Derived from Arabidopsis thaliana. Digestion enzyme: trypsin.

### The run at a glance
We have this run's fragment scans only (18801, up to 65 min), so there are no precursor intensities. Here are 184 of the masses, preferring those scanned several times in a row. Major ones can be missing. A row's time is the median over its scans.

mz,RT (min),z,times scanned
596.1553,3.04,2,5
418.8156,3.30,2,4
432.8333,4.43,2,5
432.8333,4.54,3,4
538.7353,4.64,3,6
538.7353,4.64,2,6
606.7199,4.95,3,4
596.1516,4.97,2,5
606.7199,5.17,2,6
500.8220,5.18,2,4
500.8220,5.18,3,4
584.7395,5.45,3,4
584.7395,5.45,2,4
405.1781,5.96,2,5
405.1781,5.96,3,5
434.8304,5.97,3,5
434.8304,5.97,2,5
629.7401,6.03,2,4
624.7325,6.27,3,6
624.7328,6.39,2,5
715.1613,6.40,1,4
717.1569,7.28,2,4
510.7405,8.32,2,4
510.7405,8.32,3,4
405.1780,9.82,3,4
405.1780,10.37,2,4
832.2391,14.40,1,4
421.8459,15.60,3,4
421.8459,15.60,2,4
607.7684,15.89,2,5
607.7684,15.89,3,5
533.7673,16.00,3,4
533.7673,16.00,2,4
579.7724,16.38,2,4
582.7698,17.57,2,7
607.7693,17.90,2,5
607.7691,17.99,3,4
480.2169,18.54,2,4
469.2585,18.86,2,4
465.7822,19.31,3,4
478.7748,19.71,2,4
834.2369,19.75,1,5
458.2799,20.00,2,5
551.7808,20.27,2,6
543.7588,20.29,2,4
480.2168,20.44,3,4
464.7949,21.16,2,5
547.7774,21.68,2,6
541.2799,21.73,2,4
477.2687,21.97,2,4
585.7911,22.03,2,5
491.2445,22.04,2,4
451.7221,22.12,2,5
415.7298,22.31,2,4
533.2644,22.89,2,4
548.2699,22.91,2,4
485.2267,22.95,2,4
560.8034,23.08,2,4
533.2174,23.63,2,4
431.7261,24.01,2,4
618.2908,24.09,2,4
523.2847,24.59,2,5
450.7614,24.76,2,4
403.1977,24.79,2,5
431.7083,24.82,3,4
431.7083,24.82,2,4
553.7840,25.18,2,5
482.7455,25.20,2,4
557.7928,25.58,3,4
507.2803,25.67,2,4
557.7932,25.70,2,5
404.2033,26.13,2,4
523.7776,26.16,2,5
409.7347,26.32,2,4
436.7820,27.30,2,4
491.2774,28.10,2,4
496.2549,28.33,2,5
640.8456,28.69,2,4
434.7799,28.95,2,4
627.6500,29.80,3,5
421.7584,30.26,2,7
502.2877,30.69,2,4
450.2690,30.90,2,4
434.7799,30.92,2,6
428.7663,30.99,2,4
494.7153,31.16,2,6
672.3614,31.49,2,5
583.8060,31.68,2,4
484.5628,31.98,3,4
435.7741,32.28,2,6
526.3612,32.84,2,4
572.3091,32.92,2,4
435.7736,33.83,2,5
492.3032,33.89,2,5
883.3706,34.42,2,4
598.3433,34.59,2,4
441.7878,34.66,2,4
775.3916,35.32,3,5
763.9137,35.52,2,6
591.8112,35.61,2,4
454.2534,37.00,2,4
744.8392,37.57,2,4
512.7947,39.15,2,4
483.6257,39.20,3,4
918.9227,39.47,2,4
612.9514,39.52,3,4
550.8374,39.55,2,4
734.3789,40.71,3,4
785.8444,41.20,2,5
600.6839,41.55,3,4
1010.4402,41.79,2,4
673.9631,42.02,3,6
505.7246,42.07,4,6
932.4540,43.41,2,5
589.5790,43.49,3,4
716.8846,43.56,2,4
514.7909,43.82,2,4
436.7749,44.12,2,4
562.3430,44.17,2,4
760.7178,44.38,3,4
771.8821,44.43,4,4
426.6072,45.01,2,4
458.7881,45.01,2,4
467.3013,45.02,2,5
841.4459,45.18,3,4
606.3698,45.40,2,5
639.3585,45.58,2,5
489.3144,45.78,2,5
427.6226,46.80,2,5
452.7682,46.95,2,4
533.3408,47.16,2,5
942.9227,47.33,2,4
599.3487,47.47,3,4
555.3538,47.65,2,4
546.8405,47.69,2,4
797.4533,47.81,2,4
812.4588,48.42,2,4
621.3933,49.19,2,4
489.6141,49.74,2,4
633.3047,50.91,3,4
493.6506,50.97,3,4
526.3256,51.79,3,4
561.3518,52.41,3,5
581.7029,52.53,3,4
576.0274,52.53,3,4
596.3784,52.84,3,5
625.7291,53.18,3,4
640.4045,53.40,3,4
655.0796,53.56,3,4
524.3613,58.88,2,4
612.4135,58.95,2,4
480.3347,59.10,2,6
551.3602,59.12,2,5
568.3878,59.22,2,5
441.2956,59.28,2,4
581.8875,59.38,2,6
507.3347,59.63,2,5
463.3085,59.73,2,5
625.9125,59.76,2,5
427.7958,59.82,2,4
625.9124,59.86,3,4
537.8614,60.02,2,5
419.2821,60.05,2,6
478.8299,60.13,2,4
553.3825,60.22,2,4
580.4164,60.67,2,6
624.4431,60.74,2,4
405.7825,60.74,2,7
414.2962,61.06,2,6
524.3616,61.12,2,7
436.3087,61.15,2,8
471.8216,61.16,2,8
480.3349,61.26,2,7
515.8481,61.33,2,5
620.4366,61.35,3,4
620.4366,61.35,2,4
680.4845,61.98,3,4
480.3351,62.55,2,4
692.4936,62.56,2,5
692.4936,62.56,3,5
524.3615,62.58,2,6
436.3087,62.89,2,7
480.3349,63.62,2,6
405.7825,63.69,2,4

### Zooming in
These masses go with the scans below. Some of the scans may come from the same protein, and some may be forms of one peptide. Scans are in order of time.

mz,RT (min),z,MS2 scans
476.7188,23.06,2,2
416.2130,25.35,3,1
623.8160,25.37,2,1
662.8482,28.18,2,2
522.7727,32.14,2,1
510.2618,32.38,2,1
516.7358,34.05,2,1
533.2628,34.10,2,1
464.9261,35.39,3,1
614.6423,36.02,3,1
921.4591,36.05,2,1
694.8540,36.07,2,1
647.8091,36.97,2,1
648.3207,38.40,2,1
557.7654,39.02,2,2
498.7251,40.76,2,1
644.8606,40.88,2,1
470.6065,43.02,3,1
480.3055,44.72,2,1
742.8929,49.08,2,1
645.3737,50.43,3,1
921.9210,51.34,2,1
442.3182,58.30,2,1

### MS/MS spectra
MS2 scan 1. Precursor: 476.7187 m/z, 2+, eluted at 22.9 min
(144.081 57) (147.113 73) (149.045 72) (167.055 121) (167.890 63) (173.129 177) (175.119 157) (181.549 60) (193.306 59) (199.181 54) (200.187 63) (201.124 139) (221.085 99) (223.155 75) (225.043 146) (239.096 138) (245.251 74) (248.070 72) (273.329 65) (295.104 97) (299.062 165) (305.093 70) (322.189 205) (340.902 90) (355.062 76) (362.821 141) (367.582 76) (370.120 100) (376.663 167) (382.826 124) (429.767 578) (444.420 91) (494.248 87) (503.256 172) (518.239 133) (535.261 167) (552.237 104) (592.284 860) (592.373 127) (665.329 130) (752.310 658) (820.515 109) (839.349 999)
Likeliest peptide: LSC(+57.02)GSSWR
Certainty: very high, 99%
Peak annotations:
a2+	173.129
y1+	175.119
b2+	201.124
int SC(+57.02)	248.070
int SC(+57.02)G	305.093
y6++	376.663
y4-NH3+	518.239
y4+	535.261
y5+	592.284
y6+	752.310
y7+	839.349

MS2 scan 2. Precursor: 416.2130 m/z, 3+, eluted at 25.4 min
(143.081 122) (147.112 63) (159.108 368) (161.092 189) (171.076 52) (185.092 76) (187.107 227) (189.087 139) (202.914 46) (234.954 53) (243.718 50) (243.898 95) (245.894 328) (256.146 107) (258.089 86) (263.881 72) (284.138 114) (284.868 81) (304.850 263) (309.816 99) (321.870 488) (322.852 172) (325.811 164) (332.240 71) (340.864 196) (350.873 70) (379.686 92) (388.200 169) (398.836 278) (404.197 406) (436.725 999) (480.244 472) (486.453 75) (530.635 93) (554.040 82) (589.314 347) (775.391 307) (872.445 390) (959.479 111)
Likeliest peptide: TSVSPWGKPC(+57.02)K
Certainty: very high, 99%
Peak annotations:
y1+	147.112
a2+	161.092
b2-H2O+	171.076
int SP	185.092
int SV	187.107
b2+	189.087
int PW-CO	256.146
int PC(+57.02)	258.089
int PW	284.138
y6-NH3++	379.686
y6++	388.200
y3+	404.197
y7++	436.725
y8++	480.244
y5+	589.314
y6+	775.391
y7+	872.445
y8+	959.479

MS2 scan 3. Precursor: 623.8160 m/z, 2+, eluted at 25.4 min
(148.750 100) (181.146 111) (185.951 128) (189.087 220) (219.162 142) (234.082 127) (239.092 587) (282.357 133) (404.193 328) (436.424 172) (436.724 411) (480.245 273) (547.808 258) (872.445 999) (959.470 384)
Same neutral mass as scan 2, in a different charge state and at about the same time. Shared peaks include scan 2's b2+, y3+, y7+, y7++, y8+ and y8++.
Likeliest peptide: TSVSPWGKPC(+57.02)K
Certainty: high, 90%
Peak annotations:
b2+	189.087
y3+	404.193
y7++	436.724
y8++	480.245
y7+	872.445
y8+	959.470

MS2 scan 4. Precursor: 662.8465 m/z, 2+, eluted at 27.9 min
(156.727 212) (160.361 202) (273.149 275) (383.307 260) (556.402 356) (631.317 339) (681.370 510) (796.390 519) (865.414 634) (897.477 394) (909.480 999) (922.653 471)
Likeliest peptide: STGGILDQSYKR
Certainty: high, 90%
Peak annotations:
y5+	681.370
y6+	796.390
y7+	909.480

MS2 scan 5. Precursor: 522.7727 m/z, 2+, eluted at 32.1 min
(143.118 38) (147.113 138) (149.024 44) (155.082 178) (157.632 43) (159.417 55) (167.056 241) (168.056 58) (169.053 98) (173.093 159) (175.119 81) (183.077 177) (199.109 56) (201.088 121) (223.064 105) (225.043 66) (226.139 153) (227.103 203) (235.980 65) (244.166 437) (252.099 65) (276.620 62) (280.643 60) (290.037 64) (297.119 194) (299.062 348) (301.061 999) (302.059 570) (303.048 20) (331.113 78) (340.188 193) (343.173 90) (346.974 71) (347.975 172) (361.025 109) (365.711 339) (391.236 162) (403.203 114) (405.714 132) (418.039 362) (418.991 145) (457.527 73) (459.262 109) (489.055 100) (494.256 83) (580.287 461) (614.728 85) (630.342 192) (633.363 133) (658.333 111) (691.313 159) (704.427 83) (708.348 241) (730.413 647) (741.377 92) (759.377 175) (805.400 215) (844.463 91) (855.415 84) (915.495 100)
Likeliest peptide: EANPELFPK
Certainty: very high, 99%
Peak annotations:
y1+	147.113
a2+	173.093
b2-H2O+	183.077
b2+	201.088
y2+	244.166
b3-H2O+	297.119
int PEL	340.188
y6++	365.711
y3+	391.236
y5+	633.363
y6+	730.413
y7+	844.463
y8+	915.495

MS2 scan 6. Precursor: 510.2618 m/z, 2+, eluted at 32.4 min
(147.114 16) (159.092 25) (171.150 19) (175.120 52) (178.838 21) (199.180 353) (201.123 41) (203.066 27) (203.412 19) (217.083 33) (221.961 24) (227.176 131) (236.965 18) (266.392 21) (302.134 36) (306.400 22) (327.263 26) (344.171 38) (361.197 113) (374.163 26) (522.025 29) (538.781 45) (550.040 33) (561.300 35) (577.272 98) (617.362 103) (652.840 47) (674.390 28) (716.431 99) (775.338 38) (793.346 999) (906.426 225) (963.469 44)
Likeliest peptide: ILSESEWR
Certainty: very high, 98%
Peak annotations:
imm W	159.092
y1+	175.120
a2+	199.180
int LS	201.123
int SE	217.083
b2+	227.176
y2-NH3+	344.171
y2+	361.197
y4+	577.272
y6-H2O+	775.338
y6+	793.346
y7+	906.426

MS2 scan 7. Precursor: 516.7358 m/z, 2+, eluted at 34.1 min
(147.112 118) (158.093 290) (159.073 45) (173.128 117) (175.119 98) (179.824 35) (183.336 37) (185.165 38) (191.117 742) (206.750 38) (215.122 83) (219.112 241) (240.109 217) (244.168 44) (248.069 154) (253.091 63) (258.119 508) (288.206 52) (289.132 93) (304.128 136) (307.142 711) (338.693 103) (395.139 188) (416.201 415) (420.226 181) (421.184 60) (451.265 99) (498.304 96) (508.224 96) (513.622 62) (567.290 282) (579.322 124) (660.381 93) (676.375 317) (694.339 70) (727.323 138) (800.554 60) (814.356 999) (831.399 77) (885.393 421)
Likeliest peptide: FASC(+57.02)FIC(+57.02)K
Certainty: very high, 99%
Peak annotations:
y1+	147.112
a2+	191.117
b2+	219.112
int SC(+57.02)	248.069
y2-H2O+	289.132
y2+	307.142
int SC(+57.02)F	395.139
y3+	420.226
precursor-NH3++	508.224
y4+	567.290
y5+	727.323
y6+	814.356
y7+	885.393

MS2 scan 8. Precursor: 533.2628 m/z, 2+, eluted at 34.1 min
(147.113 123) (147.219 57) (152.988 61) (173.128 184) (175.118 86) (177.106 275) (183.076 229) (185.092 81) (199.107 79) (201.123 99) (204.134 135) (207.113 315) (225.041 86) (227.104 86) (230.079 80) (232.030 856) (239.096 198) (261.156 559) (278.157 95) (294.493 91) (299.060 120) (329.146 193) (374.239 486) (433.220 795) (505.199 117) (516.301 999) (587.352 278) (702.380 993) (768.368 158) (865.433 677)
Likeliest peptide: (+42.01)-SAYDNVIGGK
Certainty: very high, 99%
Peak annotations:
y1+	147.113
b2-H2O+	183.076
y2+	204.134
int DN	230.079
y3+	261.156
int DNV	329.146
y4+	374.239
y8++	433.220
y6+	587.352
y7+	702.380
y8+	865.433

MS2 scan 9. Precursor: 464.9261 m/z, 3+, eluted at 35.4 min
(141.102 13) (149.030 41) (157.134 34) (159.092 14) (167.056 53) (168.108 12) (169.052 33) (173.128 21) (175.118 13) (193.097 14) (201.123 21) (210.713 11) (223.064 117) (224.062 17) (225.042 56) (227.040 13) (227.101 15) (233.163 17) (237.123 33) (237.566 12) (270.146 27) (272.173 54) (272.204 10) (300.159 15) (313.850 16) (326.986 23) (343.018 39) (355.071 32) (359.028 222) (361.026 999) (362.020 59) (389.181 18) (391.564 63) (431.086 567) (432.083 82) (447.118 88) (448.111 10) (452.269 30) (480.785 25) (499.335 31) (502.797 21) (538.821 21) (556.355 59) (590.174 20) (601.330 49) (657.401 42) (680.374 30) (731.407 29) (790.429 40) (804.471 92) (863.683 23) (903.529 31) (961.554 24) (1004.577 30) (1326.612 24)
Likeliest peptide: YGPATVFTGPVRK
Certainty: high, 90%
Peak annotations:
a2+	193.097
b4+	389.181
y11+++	391.564
y8++	452.269
y4+	499.335
y9++	502.797
y5+	556.355
y6+	657.401
y7+	804.471
y8+	903.529
y9+	1004.577

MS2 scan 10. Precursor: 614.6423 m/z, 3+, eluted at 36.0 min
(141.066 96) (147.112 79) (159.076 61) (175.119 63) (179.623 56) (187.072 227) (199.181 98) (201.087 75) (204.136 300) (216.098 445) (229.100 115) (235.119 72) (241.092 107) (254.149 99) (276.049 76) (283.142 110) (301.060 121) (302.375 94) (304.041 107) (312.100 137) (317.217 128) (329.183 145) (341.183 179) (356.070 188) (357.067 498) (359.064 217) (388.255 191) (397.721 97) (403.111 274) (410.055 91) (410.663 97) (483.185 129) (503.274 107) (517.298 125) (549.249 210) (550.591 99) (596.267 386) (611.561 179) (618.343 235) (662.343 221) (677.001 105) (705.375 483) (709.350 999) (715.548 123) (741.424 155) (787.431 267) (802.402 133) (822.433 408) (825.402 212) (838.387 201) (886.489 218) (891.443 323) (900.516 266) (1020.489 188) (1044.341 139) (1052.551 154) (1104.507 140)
Likeliest peptide: ITDHELIEGESTEALGK
Certainty: very high, 99%
Peak annotations:
y1+	147.112
y2+	204.136
y3+	317.217
y4+	388.255
int TDHE	483.185
y5+	517.298
b5+	596.267
y6+	618.343
y7+	705.375
b6+	709.350
b7+	822.433
y9+	891.443
y10+	1020.489

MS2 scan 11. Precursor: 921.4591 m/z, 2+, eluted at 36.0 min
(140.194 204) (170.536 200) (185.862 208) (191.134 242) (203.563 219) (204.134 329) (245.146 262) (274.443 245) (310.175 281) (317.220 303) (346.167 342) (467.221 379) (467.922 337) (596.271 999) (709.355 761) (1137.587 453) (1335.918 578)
The same neutral mass as scan 10, in a different charge state and at about the same time. The peaks in common include scan 10's b5+, b6+, y2+ and y3+.
Likeliest peptide: ITDHELIEGESTEALGK
Certainty: high, 90%
Peak annotations:
y2+	204.134
y3+	317.220
b5+	596.271
b6+	709.355

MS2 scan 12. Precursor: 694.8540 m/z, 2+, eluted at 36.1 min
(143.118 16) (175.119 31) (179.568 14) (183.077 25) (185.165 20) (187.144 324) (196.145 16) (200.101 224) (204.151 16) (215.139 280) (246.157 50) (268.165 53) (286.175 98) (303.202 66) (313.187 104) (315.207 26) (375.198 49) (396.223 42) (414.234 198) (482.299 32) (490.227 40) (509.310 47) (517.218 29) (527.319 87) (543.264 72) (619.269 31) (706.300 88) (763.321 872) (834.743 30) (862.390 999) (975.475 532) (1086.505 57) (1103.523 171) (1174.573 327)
Likeliest peptide: TLAQIVGSEDEAR
Certainty: very high, 99%
Peak annotations:
y1+	175.119
a2+	187.144
int AQ	200.101
b2+	215.139
y2+	246.157
b3-H2O+	268.165
b3+	286.175
int LAQ	313.187
y3+	375.198
b4-H2O+	396.223
b4+	414.234
y4+	490.227
b5-H2O+	509.310
b5+	527.319
y10-H2O++	543.264
y5+	619.269
y6+	706.300
y7+	763.321
y8+	862.390
y9+	975.475
y10-NH3+	1086.505
y10+	1103.523
y11+	1174.573

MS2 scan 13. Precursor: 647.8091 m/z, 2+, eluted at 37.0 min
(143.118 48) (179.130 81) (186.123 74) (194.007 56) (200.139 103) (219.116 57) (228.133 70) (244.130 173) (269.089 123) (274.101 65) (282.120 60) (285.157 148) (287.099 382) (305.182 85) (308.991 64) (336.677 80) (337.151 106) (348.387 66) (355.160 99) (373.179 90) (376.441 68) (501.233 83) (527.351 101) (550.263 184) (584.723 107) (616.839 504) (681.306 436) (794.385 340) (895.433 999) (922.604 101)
Likeliest peptide: GDNITLMMNTGK
Certainty: very high, 99%
Peak annotations:
y2-H2O+	186.123
int NI-CO	200.139
int NI	228.133
b3-H2O+	269.089
b3+	287.099
y3+	305.182
b5+	501.233
y5+	550.263
y6+	681.306
y7+	794.385
y8+	895.433

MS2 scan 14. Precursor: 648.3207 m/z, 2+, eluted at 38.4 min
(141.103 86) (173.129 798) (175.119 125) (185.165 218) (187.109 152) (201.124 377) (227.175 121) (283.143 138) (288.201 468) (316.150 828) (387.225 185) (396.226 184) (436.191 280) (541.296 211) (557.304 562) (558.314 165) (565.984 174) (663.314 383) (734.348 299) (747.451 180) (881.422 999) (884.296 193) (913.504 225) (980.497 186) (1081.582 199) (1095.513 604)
Likeliest peptide: SIDVFAVQC(+57.02)EK
Certainty: very high, 99%
Peak annotations:
a2+	173.129
b2+	201.124
b3+	316.150
y3+	436.191
y5+	663.314
y6+	734.348
y7+	881.422
y8+	980.497
y9+	1095.513

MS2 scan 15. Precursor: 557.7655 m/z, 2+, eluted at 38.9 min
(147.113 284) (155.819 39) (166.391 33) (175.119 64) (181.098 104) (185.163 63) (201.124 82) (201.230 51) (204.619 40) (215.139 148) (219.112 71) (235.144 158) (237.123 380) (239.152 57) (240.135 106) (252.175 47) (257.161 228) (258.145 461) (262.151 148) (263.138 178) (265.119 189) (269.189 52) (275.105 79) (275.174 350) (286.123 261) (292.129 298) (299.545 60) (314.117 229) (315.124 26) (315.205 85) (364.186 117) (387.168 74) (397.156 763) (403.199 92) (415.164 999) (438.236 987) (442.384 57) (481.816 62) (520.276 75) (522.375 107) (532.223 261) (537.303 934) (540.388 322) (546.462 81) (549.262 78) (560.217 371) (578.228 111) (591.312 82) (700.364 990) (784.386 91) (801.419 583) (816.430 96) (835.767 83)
Likeliest peptide: C(+39.99)GLTYVYQK
Certainty: moderate, 70%
Peak annotations:
y1+	147.113
int LT	215.139
int YV-CO	235.144
int TY-CO	237.123
y2-H2O+	257.161
y2-NH3+	258.145
int YV	263.138
int TY	265.119
y2+	275.174
a3+	286.123
int YQ	292.129
b3+	314.117
int TYV	364.186
a4+	387.168
b4-H2O+	397.156
b4+	415.164
y3+	438.236
y4-NH3+	520.276
y4+	537.303
b5-H2O+	560.217
b5+	578.228
y5+	700.364
y6-NH3+	784.386
y6+	801.419

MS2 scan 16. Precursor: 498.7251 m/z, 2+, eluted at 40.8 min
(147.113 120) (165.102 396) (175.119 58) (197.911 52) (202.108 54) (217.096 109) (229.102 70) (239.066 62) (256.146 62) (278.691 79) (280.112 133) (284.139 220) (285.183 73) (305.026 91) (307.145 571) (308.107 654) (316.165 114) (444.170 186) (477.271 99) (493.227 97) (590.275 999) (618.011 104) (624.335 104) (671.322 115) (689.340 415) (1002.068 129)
Likeliest peptide: FC(+57.02)VPWC(+57.02)K
Certainty: very high, 99%
Peak annotations:
y1+	147.113
int PW-CO	256.146
a2+	280.112
int PW	284.139
y2+	307.145
b2+	308.107
int PWC(+57.02)	444.170
y3+	493.227
y4+	590.275
y5+	689.340

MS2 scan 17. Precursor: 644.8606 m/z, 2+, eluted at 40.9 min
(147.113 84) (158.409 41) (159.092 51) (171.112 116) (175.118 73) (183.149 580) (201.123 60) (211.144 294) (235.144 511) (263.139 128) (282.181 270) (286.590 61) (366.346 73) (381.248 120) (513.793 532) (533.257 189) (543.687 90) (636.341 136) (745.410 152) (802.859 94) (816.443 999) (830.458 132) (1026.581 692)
Likeliest peptide: YVPIAVLEEQK
Certainty: very high, 99%
Peak annotations:
y1+	147.113
int AV	171.112
int PI-CO	183.149
int PI	211.144
a2+	235.144
b2+	263.139
int PIA	282.181
int VPIA	381.248
y9++	513.793
y4+	533.257
precursor-NH3++	636.341
y6+	745.410
y7+	816.443
y9+	1026.581

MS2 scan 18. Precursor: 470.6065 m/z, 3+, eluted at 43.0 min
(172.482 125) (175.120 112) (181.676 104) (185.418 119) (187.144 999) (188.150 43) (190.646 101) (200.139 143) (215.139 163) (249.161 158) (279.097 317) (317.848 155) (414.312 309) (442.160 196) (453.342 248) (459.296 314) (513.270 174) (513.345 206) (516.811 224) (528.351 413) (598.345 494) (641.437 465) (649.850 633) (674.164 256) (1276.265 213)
Likeliest peptide: unknown

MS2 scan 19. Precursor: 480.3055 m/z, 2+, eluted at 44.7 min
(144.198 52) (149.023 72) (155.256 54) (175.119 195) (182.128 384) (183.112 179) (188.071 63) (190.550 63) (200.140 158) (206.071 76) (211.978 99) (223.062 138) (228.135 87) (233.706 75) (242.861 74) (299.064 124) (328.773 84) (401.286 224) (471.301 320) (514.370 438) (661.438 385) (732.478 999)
Likeliest peptide: QVAFLLIR
Certainty: very high, 99%
Peak annotations:
y1+	175.119
a2+	200.140
b2+	228.135
y3+	401.286
precursor-H2O++	471.301
y4+	514.370
y5+	661.438
y6+	732.478

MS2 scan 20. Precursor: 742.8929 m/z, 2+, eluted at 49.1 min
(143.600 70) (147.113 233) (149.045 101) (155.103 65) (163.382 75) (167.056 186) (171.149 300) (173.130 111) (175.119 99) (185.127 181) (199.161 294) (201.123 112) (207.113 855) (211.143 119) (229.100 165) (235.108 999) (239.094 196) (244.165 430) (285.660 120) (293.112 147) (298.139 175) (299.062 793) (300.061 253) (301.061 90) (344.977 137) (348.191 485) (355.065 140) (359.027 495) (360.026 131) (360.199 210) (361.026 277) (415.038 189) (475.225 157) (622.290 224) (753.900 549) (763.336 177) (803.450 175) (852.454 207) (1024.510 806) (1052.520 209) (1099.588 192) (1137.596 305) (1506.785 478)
Likeliest peptide: YALLGDFNFTVPK
Certainty: very high, 99%
Peak annotations:
y1+	147.113
a2+	207.113
b2+	235.108
y2+	244.165
b3+	348.191
y7+	852.454
y9+	1024.510
y10+	1137.596

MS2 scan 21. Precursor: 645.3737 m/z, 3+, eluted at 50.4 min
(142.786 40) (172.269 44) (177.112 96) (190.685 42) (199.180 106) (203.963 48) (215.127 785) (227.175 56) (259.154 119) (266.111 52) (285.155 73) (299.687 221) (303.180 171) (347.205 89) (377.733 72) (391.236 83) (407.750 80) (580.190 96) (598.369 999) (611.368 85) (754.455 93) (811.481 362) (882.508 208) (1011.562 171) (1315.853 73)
Likeliest peptide: LINAVIAEVEAGGVPALAAR
Certainty: high, 90%
Peak annotations:
a2+	199.180
b2+	227.175
int NAV	285.155
y6++	299.687
y8++	377.733
y6+	598.369
y8+	754.455
y9+	811.481
y10+	882.508
y11+	1011.562

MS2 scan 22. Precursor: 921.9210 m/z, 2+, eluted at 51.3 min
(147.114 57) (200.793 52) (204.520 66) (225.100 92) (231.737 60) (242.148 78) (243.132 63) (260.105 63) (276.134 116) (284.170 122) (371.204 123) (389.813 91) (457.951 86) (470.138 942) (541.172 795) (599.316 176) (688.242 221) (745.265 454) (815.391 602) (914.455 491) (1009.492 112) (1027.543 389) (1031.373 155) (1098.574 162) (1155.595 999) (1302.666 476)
Likeliest peptide: C(+39.99)YYAFGALVSEDLSHK
Certainty: moderate, 70%
Peak annotations:
y1+	147.114
int SH	225.100
int GAL	242.148
int AFG	276.134
y2+	284.170
y3+	371.204
b3+	470.138
b4+	541.172
y5+	599.316
b5+	688.242
b6+	745.265
y7+	815.391
y8+	914.455
y9+	1027.543
y10+	1098.574
y11+	1155.595
y12+	1302.666

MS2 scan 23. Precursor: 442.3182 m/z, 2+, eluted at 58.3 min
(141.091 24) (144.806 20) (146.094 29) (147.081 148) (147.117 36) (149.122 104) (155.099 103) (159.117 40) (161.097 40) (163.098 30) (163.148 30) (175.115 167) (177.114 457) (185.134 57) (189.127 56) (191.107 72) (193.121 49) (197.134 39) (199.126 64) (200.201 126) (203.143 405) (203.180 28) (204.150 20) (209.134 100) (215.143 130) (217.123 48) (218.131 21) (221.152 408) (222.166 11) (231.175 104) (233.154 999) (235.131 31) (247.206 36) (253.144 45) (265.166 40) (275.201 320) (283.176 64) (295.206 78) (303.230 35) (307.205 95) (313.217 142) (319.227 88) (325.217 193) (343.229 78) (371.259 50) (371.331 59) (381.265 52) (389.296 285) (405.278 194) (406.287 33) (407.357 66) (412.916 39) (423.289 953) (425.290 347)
Likeliest peptide: no reliable match

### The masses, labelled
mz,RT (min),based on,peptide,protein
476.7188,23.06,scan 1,LSC(+57.02)GSSWR,hypothetical protein (A0A7G2EFV0)
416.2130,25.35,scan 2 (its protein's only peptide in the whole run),TSVSPWGKPC(+57.02)K,RPL2-C (rests on one peptide)
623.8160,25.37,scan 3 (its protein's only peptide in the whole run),TSVSPWGKPC(+57.02)K,RPL2-C (rests on one peptide)
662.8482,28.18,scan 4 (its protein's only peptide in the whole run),STGGILDQSYKR,OXS3 (rests on one peptide)
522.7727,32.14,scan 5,EANPELFPK,CCHC-type domain-containing protein (A0A178UL73)
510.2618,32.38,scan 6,ILSESEWR,CKS2
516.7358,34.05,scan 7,FASC(+57.02)FIC(+57.02)K,CCHC-type domain-containing protein (A0A178UL73)
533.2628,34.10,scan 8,(+42.01)-SAYDNVIGGK,Uncharacterized protein (A0A178WL35)
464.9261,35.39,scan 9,YGPATVFTGPVRK,Golgin family A protein (A0A5S9XV91)
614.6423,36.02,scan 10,ITDHELIEGESTEALGK,Uncharacterized protein (A0A178WL35)
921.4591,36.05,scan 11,ITDHELIEGESTEALGK,Uncharacterized protein (A0A178WL35)
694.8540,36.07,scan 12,TLAQIVGSEDEAR,MORF8
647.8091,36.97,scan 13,GDNITLMMNTGK,PCP
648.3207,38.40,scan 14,SIDVFAVQC(+57.02)EK,MBD1
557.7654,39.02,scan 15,C(+39.99)GLTYVYQK (uncertain),"RPS27AB (or a close relative), if the peptide is right"
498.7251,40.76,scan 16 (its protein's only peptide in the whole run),FC(+57.02)VPWC(+57.02)K,PDIL5-1 (rests on one peptide)
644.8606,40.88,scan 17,YVPIAVLEEQK,Golgin family A protein (A0A5S9XV91)
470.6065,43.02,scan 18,unassigned,-
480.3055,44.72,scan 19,QVAFLLIR,Putative ankyrin (Q9ZQ79)
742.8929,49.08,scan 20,YALLGDFNFTVPK,MBD1
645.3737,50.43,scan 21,LINAVIAEVEAGGVPALAAR,K Homology domain-containing protein (A0A654EQR5)
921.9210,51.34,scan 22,C(+39.99)YYAFGALVSEDLSHK (uncertain),"MORF8, if the peptide is right"
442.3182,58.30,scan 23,unassigned,-

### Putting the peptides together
- Scans 5 and 7: 2 peptides of CCHC-type domain-containing protein (At5g52380, A0A178UL73). These scans cover residues 15-23 and 151-158 of its 268 residues.
- Scans 8, 10 and 11: 2 peptides of Uncharacterized protein (AXX17_At1g17580, A0A178WL35). These scans cover residues 55-64 and 95-111 of its 197 residues.
- Scans 9 and 17: 2 peptides of Golgin family A protein (C24_LOCUS18854, A0A5S9XV91). These scans cover residues 15-27 and 120-130 of its 243 residues.
- Scans 14 and 20: 2 peptides of Methyl-CpG-binding domain-containing protein 1 (MBD1, Q5XEN5). These scans cover residues 51-61 and 167-179 of its 204 residues.